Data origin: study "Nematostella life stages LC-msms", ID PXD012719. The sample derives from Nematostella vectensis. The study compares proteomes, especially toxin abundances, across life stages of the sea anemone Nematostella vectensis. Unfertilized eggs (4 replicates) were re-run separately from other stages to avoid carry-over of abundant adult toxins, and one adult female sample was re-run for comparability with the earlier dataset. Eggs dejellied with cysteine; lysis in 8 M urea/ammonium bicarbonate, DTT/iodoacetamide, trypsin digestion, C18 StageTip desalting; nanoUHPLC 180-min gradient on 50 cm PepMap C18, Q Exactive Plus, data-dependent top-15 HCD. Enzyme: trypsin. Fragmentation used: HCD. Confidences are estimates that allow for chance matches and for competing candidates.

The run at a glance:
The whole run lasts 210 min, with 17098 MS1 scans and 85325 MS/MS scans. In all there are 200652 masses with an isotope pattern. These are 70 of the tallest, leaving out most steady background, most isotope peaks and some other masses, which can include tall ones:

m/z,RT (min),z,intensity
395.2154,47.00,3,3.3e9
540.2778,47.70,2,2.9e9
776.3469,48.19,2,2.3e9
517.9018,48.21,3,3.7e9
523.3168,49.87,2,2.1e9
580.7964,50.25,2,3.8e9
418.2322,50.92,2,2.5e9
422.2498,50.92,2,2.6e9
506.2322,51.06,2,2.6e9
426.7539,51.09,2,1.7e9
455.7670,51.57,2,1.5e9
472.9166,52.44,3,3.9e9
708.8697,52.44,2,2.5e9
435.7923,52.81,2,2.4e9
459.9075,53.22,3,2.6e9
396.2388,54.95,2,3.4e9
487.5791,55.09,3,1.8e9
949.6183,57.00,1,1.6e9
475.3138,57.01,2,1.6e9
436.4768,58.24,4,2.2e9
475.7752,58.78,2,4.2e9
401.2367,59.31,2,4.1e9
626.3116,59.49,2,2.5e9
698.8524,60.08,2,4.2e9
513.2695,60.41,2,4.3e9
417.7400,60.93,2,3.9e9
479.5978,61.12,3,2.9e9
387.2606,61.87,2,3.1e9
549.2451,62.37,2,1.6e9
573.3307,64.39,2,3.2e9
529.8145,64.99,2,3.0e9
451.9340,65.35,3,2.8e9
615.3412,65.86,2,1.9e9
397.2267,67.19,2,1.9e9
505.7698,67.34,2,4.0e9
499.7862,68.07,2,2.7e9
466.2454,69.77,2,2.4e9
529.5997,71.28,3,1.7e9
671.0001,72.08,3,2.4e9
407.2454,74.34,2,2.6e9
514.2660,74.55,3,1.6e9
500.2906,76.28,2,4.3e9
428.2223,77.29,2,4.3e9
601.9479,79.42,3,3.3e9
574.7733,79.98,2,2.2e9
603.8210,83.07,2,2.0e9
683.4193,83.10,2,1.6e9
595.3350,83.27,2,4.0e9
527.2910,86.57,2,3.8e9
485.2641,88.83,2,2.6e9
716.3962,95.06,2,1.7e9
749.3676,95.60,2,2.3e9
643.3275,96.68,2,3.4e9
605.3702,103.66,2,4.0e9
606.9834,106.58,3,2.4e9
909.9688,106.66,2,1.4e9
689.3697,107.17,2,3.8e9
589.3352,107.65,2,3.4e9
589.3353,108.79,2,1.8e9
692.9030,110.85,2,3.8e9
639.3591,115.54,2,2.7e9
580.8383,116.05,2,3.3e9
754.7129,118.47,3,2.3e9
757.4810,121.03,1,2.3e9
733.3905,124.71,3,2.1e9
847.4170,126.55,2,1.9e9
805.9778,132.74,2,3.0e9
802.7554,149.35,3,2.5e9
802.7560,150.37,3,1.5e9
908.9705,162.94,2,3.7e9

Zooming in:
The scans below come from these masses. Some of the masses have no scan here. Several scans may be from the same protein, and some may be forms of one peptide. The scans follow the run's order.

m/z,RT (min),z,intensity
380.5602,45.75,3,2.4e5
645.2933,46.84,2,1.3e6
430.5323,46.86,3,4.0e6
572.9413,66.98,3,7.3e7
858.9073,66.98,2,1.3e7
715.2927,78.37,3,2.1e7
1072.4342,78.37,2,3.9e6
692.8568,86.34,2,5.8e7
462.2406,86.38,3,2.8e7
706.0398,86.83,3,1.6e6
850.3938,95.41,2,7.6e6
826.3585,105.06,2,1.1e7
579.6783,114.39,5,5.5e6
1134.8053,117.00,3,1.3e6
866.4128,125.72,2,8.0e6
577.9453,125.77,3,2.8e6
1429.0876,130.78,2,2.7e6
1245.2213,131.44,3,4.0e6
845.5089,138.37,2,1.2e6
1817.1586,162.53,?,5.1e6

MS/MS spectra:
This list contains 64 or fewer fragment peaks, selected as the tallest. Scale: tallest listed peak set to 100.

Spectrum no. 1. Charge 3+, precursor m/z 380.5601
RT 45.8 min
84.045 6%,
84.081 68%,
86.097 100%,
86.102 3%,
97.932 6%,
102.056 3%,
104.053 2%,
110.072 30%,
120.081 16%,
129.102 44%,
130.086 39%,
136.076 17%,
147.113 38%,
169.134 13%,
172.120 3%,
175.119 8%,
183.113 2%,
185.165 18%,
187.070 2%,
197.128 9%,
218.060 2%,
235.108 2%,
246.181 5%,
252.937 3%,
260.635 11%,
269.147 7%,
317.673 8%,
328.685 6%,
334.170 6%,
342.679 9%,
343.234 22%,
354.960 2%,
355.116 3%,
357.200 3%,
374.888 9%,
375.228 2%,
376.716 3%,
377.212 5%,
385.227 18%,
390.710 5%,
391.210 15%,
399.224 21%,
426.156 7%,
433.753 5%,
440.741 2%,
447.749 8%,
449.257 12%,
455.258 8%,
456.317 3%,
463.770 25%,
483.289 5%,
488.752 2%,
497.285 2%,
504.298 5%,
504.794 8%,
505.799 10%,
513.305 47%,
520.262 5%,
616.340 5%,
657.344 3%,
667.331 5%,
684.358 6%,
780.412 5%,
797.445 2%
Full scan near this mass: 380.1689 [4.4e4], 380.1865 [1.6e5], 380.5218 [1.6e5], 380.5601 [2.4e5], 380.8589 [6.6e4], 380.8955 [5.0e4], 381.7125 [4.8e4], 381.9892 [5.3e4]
Candidate: KRHDFIPVK - 0.75
Peak assignments: 86.097 imm(L/I) | 84.081 imm(K-NH3) | 129.102 y1-H2O | 130.086 y1-NH3 | 147.113 y1 | 110.072 imm(H) | 343.234 y3 | 399.224 b6(2+) | 120.081 imm(F) | 169.134 internal PV-CO | 260.635 b4-NH3(2+) | 342.679 b5(2+) | 374.888 p-NH3(3+) | 197.128 internal PV | 447.749 b7(2+) | 269.147 b4(2+) | 334.170 b5-NH3(2+) | 684.358 b5 | 780.412 b6-NH3 | 246.181 y2 | 520.262 b4-NH3 | 390.710 b6-NH3(2+) | 667.331 b5-NH3 | 456.317 y4 | 172.120 y3(2+) | 797.445 b6 | 497.285 b8(2+)

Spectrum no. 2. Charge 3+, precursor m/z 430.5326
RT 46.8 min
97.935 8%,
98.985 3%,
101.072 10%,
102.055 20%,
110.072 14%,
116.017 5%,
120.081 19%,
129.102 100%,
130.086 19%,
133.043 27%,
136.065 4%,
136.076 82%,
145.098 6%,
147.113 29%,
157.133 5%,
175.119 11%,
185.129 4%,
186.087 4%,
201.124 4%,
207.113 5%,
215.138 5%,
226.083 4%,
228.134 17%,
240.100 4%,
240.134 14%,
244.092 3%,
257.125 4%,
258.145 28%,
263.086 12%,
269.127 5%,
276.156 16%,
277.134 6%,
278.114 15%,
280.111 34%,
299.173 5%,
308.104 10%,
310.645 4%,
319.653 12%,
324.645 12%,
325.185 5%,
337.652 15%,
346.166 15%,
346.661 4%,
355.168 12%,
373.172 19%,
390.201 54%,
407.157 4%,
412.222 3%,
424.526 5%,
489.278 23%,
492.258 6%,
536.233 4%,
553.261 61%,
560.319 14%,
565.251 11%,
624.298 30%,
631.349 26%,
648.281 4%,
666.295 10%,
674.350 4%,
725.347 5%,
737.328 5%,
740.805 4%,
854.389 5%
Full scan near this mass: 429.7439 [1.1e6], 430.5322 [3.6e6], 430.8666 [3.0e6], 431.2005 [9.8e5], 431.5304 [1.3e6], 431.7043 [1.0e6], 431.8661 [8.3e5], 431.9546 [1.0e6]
Candidate: C[Carbamidomethyl]FKETAYNEK - 0.99
Source protein: Phospholipase A2-like central domain-containing protein (NEMVEDRAFT_v1g111416, A7SAU9)
Peak assignments: 129.102 y1-H2O | 136.076 imm(Y) | 553.261 y4 | 390.201 y3 | 280.111 a2 | 624.298 y5 | 147.113 y1 | 258.145 y2-H2O | 133.043 a1 | 102.055 imm(E) | 120.081 imm(F) | 373.172 y3-NH3 | 130.086 y1-NH3 | 276.156 y2 | 278.114 internal YN | 324.645 b5-H2O(2+) | 565.251 b4 | 666.295 b5 | 308.104 b2 | 277.134 y4(2+) | 725.347 y6 | 854.389 y7 | 424.526 p-H2O(3+) | 737.328 b6 | 407.157 internal YNE | 648.281 b5-H2O | 536.233 y4-NH3 | 226.083 internal NE-H2O | 244.092 internal NE

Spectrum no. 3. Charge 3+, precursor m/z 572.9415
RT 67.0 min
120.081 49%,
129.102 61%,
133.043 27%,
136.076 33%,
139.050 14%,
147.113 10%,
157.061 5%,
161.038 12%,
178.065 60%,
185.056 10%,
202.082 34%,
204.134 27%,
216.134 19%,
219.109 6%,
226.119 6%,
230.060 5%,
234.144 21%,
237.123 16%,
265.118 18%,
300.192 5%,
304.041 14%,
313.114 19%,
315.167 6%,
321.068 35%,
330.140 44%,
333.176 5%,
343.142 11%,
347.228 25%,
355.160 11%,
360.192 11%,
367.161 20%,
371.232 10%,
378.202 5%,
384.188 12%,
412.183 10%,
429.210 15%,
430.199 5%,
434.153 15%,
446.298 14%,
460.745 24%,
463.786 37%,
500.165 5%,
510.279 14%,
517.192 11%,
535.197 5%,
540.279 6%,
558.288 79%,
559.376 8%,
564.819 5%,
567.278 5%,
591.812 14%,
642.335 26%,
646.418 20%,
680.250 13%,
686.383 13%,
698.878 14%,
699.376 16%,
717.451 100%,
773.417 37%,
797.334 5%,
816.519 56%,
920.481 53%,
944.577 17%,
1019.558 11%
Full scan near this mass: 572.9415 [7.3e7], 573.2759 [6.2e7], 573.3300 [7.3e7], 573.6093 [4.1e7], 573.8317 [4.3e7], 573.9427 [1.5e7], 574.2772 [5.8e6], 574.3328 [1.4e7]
Candidate: C[Carbamidomethyl]C[Carbamidomethyl]LTYVFSKPQEGK - 0.99
Source protein: Ubiquitin-ribosomal protein eS31 fusion protein (NEMVEDRAFT_v1g159364, A7RJ25)
Peak assignments: 558.288 y5 | 129.102 y1-H2O | 920.481 y8 | 120.081 imm(F) | 773.417 y7 | 321.068 b2 | 136.076 imm(Y) | 204.134 y2 | 133.043 a1 | 642.335 y11(2+) | 460.745 y8(2+) | 216.134 internal SK | 265.118 internal TY | 699.376 y12(2+) isotope | 237.123 internal TY-CO | 434.153 b3 | 591.812 y10(2+) | 510.279 y9(2+) | 698.878 y12(2+) | 686.383 y6 | 680.250 b5-H2O | 355.160 internal PQE | 1019.558 y9 | 517.192 b4-H2O | 412.183 internal PQEG | 147.113 y1 | 315.167 y3-H2O | 540.279 y5-H2O | 226.119 internal PQ | 333.176 y3 | 535.197 b4 | 797.334 b6 | 378.202 y7-H2O(2+)
Likely also present: SNQVASLVISK [z=2] - 202.082 b2 | 234.144 y2 | 330.140 b3 | 347.228 y3 | 429.210 b4 | 446.298 y4 | 646.418 y6 | 717.451 y7 | 816.519 y8 | 944.577 y9

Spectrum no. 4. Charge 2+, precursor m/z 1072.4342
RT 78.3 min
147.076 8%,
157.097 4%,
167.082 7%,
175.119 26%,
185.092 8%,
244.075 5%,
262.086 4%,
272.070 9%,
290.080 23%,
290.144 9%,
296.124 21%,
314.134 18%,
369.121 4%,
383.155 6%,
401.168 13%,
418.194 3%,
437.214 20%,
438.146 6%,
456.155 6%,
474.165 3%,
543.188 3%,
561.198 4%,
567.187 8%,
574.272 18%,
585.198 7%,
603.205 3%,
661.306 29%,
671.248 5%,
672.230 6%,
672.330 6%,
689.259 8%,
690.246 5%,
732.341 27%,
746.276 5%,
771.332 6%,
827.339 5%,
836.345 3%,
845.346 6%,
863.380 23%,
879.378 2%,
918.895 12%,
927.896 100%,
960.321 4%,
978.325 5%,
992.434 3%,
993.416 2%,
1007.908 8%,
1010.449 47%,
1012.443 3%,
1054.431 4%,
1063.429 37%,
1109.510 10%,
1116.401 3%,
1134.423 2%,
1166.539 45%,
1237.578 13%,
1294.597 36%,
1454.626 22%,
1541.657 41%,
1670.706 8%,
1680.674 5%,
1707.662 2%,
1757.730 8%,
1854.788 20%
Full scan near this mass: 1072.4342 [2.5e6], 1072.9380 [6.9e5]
Candidate: EC[Carbamidomethyl]PSESC[Carbamidomethyl]GAGVFMASHFDR - 0.99
Source protein: Ubiquitin-ribosomal protein eS31 fusion protein (NEMVEDRAFT_v1g159364, A7RJ25)
Peak assignments: 927.896 y17(2+) | 1010.449 y8 | 1166.539 y10 | 1541.657 y14 | 1063.429 p-H2O(2+) | 1294.597 y12 | 661.306 y5 | 732.341 y6 | 175.119 y1 | 863.380 y7 | 290.080 b2 | 1454.626 y13 | 296.124 internal PSE-H2O | 1854.788 y17 | 437.214 y3 | 574.272 y4 | 314.134 internal PSE | 1237.578 y11 | 401.168 internal PSES | 918.895 y17-H2O(2+) | 1109.510 y9 | 272.070 b2-H2O | 290.144 y2 | 185.092 internal PS | 1007.908 y18(2+) | 1757.730 y16 | 1670.706 y15 | 585.198 b5-H2O | 167.082 internal PS-H2O | 672.230 b6-H2O | 771.332 y14(2+) | 456.155 b4-H2O | 827.339 y15-NH3(2+) | 978.325 b9 | 690.246 b6 | 369.121 b3-H2O | 960.321 b9-H2O | 561.198 internal PSESC[Carbamidomethyl] | 262.086 a2 | 157.097 internal GV | 1116.401 b11-H2O | 603.205 b5 | 474.165 b4 | 992.434 y8-H2O | 1134.423 b11 | 993.416 y8-NH3 | 879.378 y16(2+) | 1707.662 b16

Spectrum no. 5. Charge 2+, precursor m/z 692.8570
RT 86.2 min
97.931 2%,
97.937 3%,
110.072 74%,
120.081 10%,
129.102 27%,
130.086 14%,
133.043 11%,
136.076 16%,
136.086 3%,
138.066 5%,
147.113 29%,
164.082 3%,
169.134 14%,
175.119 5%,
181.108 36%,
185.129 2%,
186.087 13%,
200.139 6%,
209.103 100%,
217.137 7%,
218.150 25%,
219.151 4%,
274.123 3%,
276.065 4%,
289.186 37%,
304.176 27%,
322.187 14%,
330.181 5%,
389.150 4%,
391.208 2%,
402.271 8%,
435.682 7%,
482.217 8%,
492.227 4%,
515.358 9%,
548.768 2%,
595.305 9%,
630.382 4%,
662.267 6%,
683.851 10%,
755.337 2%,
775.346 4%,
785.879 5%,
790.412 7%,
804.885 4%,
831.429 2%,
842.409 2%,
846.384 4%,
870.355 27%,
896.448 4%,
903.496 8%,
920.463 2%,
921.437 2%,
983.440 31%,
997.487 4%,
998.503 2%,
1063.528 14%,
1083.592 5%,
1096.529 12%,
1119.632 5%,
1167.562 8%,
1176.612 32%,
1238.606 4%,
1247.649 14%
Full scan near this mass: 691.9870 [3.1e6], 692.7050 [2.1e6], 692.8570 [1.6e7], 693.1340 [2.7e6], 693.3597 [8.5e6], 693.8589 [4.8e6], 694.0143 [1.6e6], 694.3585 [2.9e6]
Candidate: HALC[Carbamidomethyl]LC[Carbamidomethyl]DLIAAK - 0.99
Source protein: Phospholipase A2-like central domain-containing protein (NEMVEDRAFT_v1g111416, A7SAU9)
Peak assignments: 209.103 b2 | 110.072 imm(H) | 289.186 y3 | 181.108 a2 | 1176.612 y10 | 983.440 b8 | 147.113 y1 | 304.176 b3-H2O | 870.355 b7 | 129.102 y1-H2O | 218.150 y2 | 322.187 b3 | 1247.649 y11 | 130.086 y1-NH3 | 1063.528 y9 | 1096.529 b9 | 133.043 imm(C(cam)) | 683.851 p-H2O(2+) | 515.358 y5 | 595.305 b5 | 482.217 b4 | 1167.562 b10 | 402.271 y4 | 903.496 y8 | 790.412 y7 | 435.682 b7(2+) | 200.139 y2-H2O | 389.150 internal LC[Carbamidomethyl]D | 492.227 b8(2+) | 630.382 y6 | 1238.606 b11 | 276.065 internal C[Carbamidomethyl]D | 274.123 internal LC[Carbamidomethyl] | 548.768 b9(2+) | 185.129 internal AL | 755.337 b6

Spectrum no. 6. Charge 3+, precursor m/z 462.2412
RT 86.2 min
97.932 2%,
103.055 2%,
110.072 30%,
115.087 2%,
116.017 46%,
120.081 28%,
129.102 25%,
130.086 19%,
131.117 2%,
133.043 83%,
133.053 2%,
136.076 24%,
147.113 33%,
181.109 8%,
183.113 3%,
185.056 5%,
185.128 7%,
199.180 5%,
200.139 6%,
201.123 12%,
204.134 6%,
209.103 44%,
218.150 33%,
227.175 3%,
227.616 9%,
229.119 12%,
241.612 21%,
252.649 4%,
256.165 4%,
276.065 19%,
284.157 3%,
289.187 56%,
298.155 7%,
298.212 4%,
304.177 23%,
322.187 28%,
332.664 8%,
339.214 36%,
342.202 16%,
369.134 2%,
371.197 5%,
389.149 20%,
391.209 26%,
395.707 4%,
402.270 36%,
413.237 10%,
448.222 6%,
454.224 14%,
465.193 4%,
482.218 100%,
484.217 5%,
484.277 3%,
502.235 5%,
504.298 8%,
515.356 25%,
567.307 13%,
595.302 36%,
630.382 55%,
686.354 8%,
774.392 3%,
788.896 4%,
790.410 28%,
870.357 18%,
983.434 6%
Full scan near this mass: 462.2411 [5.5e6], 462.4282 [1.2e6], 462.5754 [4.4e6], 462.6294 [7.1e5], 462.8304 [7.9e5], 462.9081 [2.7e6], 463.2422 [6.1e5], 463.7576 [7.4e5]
The same neutral mass as scan 5, in a different charge state and at about the same time. Recurring here: scan 5's b8, y1, y2, y3, y4, y5, y6 and y7.
Candidate: HALC[Carbamidomethyl]LC[Carbamidomethyl]DLIAAK - 0.99
Source protein: Phospholipase A2-like central domain-containing protein (NEMVEDRAFT_v1g111416, A7SAU9)
Peak assignments: 482.218 b4 | 133.043 imm(C(cam)) | 289.187 y3 | 630.382 y6 | 209.103 b2 | 402.270 y4 | 595.302 b5 | 218.150 y2 | 147.113 y1 | 110.072 imm(H) | 790.410 y7 | 322.187 b3 | 515.356 y5 | 129.102 y1-H2O | 304.177 b3-H2O | 241.612 b4(2+) | 389.149 internal LC[Carbamidomethyl]D | 130.086 y1-NH3 | 276.065 internal C[Carbamidomethyl]D | 870.357 b7 | 342.202 internal DLI | 454.224 a4 | 567.307 a5 | 201.123 y2-NH3 | 229.119 internal DL | 413.237 internal DLIA | 181.109 a2 | 298.155 b5(2+) | 185.128 internal AL | 200.139 y2-H2O | 983.434 b8 | 199.180 internal LI-CO | 502.235 internal LC[Carbamidomethyl]DL | 395.707 y7(2+) | 298.212 internal LIA | 256.165 internal IAA | 227.175 internal LI

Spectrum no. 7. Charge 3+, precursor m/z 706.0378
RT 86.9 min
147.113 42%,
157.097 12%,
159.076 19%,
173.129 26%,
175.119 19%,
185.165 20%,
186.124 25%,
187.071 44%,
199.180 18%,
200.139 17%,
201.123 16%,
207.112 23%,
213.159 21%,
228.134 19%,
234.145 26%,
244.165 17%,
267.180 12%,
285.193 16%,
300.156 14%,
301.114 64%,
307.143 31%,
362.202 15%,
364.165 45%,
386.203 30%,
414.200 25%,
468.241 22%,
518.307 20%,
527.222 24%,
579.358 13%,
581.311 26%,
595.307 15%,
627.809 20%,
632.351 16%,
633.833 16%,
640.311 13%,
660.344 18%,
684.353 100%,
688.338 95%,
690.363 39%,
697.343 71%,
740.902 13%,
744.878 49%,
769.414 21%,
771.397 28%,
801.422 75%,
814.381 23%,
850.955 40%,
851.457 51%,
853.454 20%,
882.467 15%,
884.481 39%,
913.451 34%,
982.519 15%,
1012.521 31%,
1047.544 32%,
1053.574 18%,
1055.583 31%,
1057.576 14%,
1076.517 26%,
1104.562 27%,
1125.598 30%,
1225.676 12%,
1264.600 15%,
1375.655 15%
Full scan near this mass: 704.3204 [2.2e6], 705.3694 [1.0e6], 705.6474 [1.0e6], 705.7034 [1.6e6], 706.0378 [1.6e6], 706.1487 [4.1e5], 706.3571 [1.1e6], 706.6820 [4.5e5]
Candidate: GENLVLLGEIDQDKEVQSK with an M+2 precursor - 0.99
Source protein: U6 snRNA-associated Sm-like protein LSm1 (LSM1, A7RYM0)
Peak assignments: 688.338 y12(2+) | 801.422 y14(2+) | 301.114 b3 | 851.457 y15(2+) isotope | 744.878 y13(2+) | 187.071 b2 | 147.113 y1 | 850.955 y15(2+) | 386.203 a4 | 1076.517 y9 | 234.145 y2 | 414.200 b4 | 159.076 a2 | 362.202 y3 | 595.307 y10(2+) | 300.156 internal LGE

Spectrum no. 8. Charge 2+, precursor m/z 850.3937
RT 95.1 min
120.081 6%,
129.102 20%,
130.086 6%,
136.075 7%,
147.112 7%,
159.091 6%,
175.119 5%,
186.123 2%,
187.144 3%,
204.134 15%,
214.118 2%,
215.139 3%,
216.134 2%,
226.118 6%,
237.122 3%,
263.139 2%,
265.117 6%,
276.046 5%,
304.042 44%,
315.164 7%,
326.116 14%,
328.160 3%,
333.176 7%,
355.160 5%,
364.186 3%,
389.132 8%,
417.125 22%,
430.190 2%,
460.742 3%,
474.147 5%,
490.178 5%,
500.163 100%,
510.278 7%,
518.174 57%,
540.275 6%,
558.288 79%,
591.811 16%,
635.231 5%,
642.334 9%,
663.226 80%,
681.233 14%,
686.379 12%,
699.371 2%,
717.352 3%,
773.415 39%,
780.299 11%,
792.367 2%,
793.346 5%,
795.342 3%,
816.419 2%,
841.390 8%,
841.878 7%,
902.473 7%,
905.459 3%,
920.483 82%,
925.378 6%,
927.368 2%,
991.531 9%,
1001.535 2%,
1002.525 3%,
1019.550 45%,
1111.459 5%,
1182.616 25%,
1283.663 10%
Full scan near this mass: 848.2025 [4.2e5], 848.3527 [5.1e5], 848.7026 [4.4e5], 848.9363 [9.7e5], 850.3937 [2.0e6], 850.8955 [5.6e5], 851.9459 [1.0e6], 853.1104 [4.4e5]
Against scan 3, the neutral mass is about 17.03 Da lighter. Recurring here: that scan's y6, y7, y8, y8(2+), y9, y9(2+), y10(2+) and y11(2+). Shifted by that mass: scan 3's b2 to 304.042, b3 to 417.125, b4 to 518.174, b6 to 780.299.
Candidate: C[Pyro-carbamidomethyl]C[Carbamidomethyl]LTYVFSKPQEGK - 0.90
Source protein: Ubiquitin-ribosomal protein eS31 fusion protein (NEMVEDRAFT_v1g159364, A7RJ25)
Peak assignments: 500.163 b4-H2O | 920.483 y8 | 663.226 b5-H2O | 558.288 y5 | 518.174 b4 | 1019.550 y9 | 304.042 b2 | 773.415 y7 | 1182.616 y10 | 417.125 b3 | 129.102 y1-H2O | 591.811 y10(2+) | 204.134 y2 | 681.233 b5 | 686.379 y6 | 780.299 b6 | 1283.663 y11 | 642.334 y11(2+) | 389.132 a3 | 841.390 p-H2O(2+) | 315.164 y3-H2O | 333.176 y3 | 902.473 y8-H2O | 841.878 p-NH3(2+) | 147.112 y1 | 510.278 y9(2+) | 136.075 imm(Y) | 120.081 imm(F) | 265.117 internal TY | 226.118 internal PQ | 540.275 y5-H2O | 130.086 y1-NH3 | 355.160 internal PQE | 490.178 a4 | 276.046 a2 | 237.122 internal TY-CO | 187.144 internal LT-CO | 215.139 internal LT | 460.742 y8(2+) | 1002.525 y9-NH3 | 364.186 internal TYV | 1001.535 y9-H2O | 263.139 internal YV | 186.123 y2-H2O | 216.134 internal SK | 927.368 b7

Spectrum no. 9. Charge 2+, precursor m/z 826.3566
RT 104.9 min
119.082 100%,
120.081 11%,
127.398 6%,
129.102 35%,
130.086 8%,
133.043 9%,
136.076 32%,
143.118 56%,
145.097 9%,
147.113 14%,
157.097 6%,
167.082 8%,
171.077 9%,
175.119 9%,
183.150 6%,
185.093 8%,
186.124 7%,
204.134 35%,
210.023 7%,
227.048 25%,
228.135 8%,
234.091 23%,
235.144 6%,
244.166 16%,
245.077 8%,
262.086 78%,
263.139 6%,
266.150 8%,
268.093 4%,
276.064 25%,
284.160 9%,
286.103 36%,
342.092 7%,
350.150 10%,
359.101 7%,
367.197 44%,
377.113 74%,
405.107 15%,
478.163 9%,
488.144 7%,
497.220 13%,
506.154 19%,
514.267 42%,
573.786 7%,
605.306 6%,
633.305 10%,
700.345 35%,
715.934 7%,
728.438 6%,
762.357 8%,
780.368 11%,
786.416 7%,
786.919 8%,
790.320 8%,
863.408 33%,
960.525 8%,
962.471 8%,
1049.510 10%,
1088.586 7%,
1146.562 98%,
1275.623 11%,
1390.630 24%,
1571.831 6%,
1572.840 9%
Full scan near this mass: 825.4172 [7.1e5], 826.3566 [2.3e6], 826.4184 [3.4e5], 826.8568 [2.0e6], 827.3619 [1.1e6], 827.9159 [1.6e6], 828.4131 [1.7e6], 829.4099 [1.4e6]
Candidate: TC[Carbamidomethyl]DEPSVYWFYGK - 0.99
Source protein: Phospholipase A2-like central domain-containing protein (NEMVEDRAFT_v1g111416, A7SAU9)
Peak assignments: 1146.562 y9 | 262.086 b2 | 377.113 b3 | 367.197 y3 | 514.267 y4 | 129.102 y1-H2O | 204.134 y2 | 700.345 y5 | 863.408 y6 | 136.076 imm(Y) | 276.064 internal C[Carbamidomethyl]D | 1390.630 y11 | 234.091 a2 | 506.154 b4 | 405.107 internal C[Carbamidomethyl]DE | 147.113 y1 | 497.220 internal YWF | 780.368 internal PSVYWF | 120.081 imm(F) | 1049.510 y8 | 350.150 internal YW | 633.305 internal PSVYW | 133.043 imm(C(cam)) | 284.160 internal PSV | 478.163 a4 | 130.086 y1-NH3 | 245.077 internal DE | 185.093 internal PS | 266.150 internal PSV-H2O | 167.082 internal PS-H2O | 962.471 y7 | 186.124 y2-H2O | 573.786 y9(2+) | 488.144 b4-H2O | 359.101 b3-H2O | 263.139 internal VY | 157.097 internal PS-CO | 235.144 internal VY-CO

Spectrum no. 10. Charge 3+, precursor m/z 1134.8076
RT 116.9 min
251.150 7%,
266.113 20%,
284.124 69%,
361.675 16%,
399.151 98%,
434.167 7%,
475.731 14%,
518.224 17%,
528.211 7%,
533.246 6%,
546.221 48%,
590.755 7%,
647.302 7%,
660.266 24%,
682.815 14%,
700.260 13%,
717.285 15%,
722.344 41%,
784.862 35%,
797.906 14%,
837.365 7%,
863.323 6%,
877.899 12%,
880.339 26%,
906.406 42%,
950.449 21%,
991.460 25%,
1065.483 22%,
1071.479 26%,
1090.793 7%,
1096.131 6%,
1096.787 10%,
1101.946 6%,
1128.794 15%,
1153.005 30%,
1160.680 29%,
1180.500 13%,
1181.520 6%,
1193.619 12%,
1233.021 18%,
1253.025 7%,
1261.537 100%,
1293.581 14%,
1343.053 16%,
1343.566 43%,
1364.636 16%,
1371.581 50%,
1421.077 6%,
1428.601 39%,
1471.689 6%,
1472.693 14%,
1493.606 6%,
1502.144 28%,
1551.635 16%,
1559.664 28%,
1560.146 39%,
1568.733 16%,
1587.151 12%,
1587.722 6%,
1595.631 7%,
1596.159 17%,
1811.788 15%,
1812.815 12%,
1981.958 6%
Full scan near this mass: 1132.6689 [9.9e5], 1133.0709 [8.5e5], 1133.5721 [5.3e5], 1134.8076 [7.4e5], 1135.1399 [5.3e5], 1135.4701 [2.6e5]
Candidate: DPADFNGYGC[Carbamidomethyl]YC[Carbamidomethyl]GLGGEGFALDDLDRC[Carbamidomethyl]C[Carbamidomethyl]VK with an M+1 precursor - 0.99
Source protein: Phospholipase A2-like central domain-containing protein (NEMVEDRAFT_v1g111416, A7SAU9)
Peak assignments: 1261.537 y22(2+) | 399.151 b4 | 284.124 b3 | 1371.581 y24(2+) | 546.221 b5 | 1343.566 y23(2+) isotope | 906.406 y16(2+) | 722.344 y5 | 1428.601 y25(2+) | 784.862 y13(2+) | 1153.005 y20(2+) | 1502.144 y26(2+) | 1559.664 y27(2+) | 1071.479 y19(2+) | 880.339 b8 | 991.460 y18(2+) | 660.266 b6 | 1065.483 y8 | 950.449 y7 | 266.113 b3-H2O | 1233.021 y21(2+) | 518.224 a5 | 361.675 y5(2+) | 1364.636 y11 | 1343.053 y23(2+) | 1568.733 y13 | 1811.788 y16 | 1128.794 p-NH3(3+) | 717.285 b7 | 682.815 y11(2+) | 475.731 y7(2+) | 1293.581 y10 | 700.260 b7-NH3 | 1180.500 y9 | 877.899 y15(2+) | 528.211 b5-H2O | 647.302 y10(2+) | 837.365 y6 | 434.167 internal DFNG | 1253.025 y22-NH3(2+) | 590.755 y9(2+) | 533.246 y8(2+) | 1493.606 y26-NH3(2+) | 863.323 b8-NH3 | 1096.131 y29(3+)

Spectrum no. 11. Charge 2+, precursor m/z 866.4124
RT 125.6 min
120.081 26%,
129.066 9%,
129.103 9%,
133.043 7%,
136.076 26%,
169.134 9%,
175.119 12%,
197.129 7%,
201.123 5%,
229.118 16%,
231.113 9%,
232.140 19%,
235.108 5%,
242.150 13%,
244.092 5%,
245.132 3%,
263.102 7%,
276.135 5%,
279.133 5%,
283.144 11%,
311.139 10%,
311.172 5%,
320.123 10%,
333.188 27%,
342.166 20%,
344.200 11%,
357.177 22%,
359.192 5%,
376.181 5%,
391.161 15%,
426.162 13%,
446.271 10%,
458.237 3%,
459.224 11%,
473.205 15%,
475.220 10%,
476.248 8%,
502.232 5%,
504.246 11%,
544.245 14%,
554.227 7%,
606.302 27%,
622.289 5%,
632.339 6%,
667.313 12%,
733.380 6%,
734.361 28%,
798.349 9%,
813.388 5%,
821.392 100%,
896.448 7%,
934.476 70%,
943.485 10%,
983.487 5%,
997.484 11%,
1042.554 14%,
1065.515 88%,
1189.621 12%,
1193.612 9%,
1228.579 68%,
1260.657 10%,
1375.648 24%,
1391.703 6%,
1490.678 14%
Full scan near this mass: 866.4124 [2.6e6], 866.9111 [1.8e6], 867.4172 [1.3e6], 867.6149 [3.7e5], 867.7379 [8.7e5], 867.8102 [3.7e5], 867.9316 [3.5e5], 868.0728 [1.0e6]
Candidate: GALDFYMLSQC[Carbamidomethyl]ITGR - 0.99
Source protein: Phospholipase A2-like central domain-containing protein (NEMVEDRAFT_v1g111416, A7SAU9)
Peak assignments: 821.392 y7 | 1065.515 y9 | 934.476 y8 | 1228.579 y10 | 734.361 y6 | 333.188 y3 | 606.302 y5 | 120.081 imm(F) | 136.076 imm(Y) | 1375.648 y11 | 357.177 b4 | 232.140 y2 | 229.118 internal LD | 1490.678 y12 | 242.150 b3 | 426.162 internal DFY | 175.119 y1 | 667.313 b6 | 459.224 y8-NH3(2+) | 283.144 internal FY-CO | 504.246 b5 | 446.271 y4 | 311.139 internal FY | 129.066 b2 | 798.349 b7 | 476.248 a5 | 263.102 internal DF | 133.043 imm(C(cam)) | 235.108 internal DF-CO | 201.123 internal LS | 245.132 internal ML

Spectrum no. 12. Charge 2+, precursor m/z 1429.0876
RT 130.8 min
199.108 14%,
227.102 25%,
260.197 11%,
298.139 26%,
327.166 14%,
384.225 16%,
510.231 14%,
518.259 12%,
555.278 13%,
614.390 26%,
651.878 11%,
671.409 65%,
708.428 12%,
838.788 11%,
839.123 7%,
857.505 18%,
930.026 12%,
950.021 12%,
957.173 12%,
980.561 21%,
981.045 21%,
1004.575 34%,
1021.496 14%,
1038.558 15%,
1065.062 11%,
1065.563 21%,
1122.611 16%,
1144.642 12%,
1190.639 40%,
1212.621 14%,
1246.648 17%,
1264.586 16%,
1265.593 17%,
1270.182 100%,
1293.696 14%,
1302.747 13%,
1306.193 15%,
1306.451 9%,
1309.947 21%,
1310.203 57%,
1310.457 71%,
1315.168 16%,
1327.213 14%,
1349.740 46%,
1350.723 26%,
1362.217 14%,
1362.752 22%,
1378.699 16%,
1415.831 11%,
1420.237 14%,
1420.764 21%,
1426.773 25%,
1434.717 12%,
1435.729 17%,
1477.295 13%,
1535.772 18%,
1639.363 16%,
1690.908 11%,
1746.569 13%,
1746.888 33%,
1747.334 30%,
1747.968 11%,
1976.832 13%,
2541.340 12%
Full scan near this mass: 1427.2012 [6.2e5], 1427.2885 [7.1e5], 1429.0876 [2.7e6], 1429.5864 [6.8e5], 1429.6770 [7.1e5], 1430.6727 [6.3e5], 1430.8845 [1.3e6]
Candidate: DPADFN[Deamidated]GYGC[Carbamidomethyl]YC[Carbamidomethyl]GLGGEGFALDDLDR with an M+2 precursor - 0.55; or DPADFNGYGC[Carbamidomethyl]YC[Carbamidomethyl]GLGGEGFALDDLDR with an M+3 precursor - 0.05
Source protein: Phospholipase A2-like central domain-containing protein (NEMVEDRAFT_v1g111416, A7SAU9), if the peptide is right
Peak assignments, assuming the first: 1265.593 y12 isotope | 1264.586 y12 | 1021.496 y9 | 518.259 y4

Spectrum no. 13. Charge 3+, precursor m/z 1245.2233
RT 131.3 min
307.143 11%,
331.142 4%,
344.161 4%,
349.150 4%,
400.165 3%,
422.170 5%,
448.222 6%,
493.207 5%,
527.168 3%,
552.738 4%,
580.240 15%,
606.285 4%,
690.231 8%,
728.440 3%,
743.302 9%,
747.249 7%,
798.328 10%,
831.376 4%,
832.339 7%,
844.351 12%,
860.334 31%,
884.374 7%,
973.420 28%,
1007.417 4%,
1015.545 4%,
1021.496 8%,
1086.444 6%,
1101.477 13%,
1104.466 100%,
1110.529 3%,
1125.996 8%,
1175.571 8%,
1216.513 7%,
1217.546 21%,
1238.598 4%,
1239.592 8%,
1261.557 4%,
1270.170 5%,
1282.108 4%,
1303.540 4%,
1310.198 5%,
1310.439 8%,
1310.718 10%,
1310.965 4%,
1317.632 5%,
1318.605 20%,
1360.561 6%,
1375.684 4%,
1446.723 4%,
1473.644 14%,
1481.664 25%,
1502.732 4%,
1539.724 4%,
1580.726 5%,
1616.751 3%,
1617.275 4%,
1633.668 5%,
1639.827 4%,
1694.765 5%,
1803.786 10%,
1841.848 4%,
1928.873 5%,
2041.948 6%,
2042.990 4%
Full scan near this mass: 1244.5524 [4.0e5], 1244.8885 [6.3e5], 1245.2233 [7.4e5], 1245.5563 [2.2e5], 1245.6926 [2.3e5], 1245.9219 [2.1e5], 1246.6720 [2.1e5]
Candidate: HDNC[Carbamidomethyl]YGIIQDSGIC[Carbamidomethyl]GLSFNVYTLPYTYSADC[Carbamidomethyl]K with an M+2 precursor - 0.99
Source protein: Phospholipase A2-like central domain-containing protein (NEMVEDRAFT_v1g111416, A7SAU9)
Peak assignments: 1104.466 y9 | 860.334 b7 | 973.420 b8 | 1481.664 y12 | 1217.546 y10 | 1318.605 y11 | 580.240 y5 | 1473.644 b13 | 1101.477 b9 | 844.351 y7 | 307.143 y2 | 1803.786 b16 | 743.302 y6 | 1125.996 b20(2+) | 690.231 b5 | 1216.513 b10 | 832.339 a7 | 747.249 b6 | 1360.561 b12 | 448.222 internal SFNV | 1086.444 y9-H2O | 2041.948 y17 | 1580.726 y13 | 1928.873 y16 | 422.170 y3 | 1633.668 b14 | 1694.765 y14 | 493.207 y4 | 1007.417 y8 | 349.150 internal SFN | 331.142 internal GIC[Carbamidomethyl] | 1303.540 b11 | 1841.848 y15 | 552.738 y9(2+) | 527.168 b4

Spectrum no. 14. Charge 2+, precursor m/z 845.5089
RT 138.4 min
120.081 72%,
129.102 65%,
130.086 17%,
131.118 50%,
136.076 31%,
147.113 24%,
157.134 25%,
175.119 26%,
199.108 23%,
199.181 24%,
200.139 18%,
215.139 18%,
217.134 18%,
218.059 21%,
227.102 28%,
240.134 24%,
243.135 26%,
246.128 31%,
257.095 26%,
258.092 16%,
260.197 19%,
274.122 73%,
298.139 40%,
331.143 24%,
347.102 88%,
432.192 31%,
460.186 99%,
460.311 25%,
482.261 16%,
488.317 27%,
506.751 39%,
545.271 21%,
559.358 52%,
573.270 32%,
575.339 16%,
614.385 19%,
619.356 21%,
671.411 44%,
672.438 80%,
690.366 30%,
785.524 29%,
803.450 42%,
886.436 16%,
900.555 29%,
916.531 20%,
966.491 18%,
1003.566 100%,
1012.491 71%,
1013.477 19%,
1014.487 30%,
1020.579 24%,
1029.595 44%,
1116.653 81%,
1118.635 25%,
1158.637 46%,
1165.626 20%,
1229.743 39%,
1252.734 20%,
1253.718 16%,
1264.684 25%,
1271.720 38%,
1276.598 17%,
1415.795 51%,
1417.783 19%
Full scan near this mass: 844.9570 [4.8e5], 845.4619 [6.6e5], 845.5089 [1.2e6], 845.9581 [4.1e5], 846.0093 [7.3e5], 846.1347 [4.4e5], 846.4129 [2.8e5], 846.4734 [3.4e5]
Candidate: no reliable match

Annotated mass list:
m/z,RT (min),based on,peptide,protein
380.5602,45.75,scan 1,KRHDFIPVK (uncertain),-
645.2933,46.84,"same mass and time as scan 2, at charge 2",C[Carbamidomethyl]FKETAYNEK,Phospholipase A2-like central domain-containing protein (A7SAU9)
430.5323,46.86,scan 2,C[Carbamidomethyl]FKETAYNEK,Phospholipase A2-like central domain-containing protein (A7SAU9)
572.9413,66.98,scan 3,C[Carbamidomethyl]C[Carbamidomethyl]LTYVFSKPQEGK,Ubiquitin-ribosomal protein eS31 fusion protein (A7RJ25)
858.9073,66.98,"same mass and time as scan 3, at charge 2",C[Carbamidomethyl]C[Carbamidomethyl]LTYVFSKPQEGK,Ubiquitin-ribosomal protein eS31 fusion protein (A7RJ25)
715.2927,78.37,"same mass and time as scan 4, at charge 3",EC[Carbamidomethyl]PSESC[Carbamidomethyl]GAGVFMASHFDR,Ubiquitin-ribosomal protein eS31 fusion protein (A7RJ25)
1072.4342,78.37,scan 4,EC[Carbamidomethyl]PSESC[Carbamidomethyl]GAGVFMASHFDR,Ubiquitin-ribosomal protein eS31 fusion protein (A7RJ25)
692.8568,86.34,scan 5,HALC[Carbamidomethyl]LC[Carbamidomethyl]DLIAAK,Phospholipase A2-like central domain-containing protein (A7SAU9)
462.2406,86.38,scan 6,HALC[Carbamidomethyl]LC[Carbamidomethyl]DLIAAK,Phospholipase A2-like central domain-containing protein (A7SAU9)
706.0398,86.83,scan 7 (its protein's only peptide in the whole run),GENLVLLGEIDQDKEVQSK with an M+2 precursor,LSM1 (rests on one peptide)
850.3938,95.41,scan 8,C[Pyro-carbamidomethyl]C[Carbamidomethyl]LTYVFSKPQEGK,Ubiquitin-ribosomal protein eS31 fusion protein (A7RJ25)
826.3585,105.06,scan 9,TC[Carbamidomethyl]DEPSVYWFYGK,Phospholipase A2-like central domain-containing protein (A7SAU9)
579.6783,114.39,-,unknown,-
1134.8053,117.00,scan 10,DPADFNGYGC[Carbamidomethyl]YC[Carbamidomethyl]GLGGEGFALDDLDRC[Carbamidomethyl]C[Carbamidomethyl]VK with an M+1 precursor,Phospholipase A2-like central domain-containing protein (A7SAU9)
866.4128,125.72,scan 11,GALDFYMLSQC[Carbamidomethyl]ITGR,Phospholipase A2-like central domain-containing protein (A7SAU9)
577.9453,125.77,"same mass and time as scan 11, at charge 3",GALDFYMLSQC[Carbamidomethyl]ITGR,Phospholipase A2-like central domain-containing protein (A7SAU9)
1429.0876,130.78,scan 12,DPADFN[Deamidated]GYGC[Carbamidomethyl]YC[Carbamidomethyl]GLGGEGFALDDLDR with an M+2 precursor (uncertain),"Phospholipase A2-like central domain-containing protein (A7SAU9), if the peptide is right"
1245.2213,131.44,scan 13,HDNC[Carbamidomethyl]YGIIQDSGIC[Carbamidomethyl]GLSFNVYTLPYTYSADC[Carbamidomethyl]K with an M+2 precursor,Phospholipase A2-like central domain-containing protein (A7SAU9)
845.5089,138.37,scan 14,unknown,-
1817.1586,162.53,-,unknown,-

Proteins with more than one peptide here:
- Scans 2, 5, 6, 9, 10, 11 and 13: 6 peptides of Phospholipase A2-like central domain-containing protein (NEMVEDRAFT_v1g111416, A7SAU9). These scans cover residues 3-92 and 95-116 of its 128 residues. Scan 12 may belong here too.
- Scans 3, 4 and 8: 2 peptides of Ubiquitin-ribosomal protein eS31 fusion protein (NEMVEDRAFT_v1g159364, A7RJ25). These scans cover residues 120-138 and 144-157 of its 157 residues.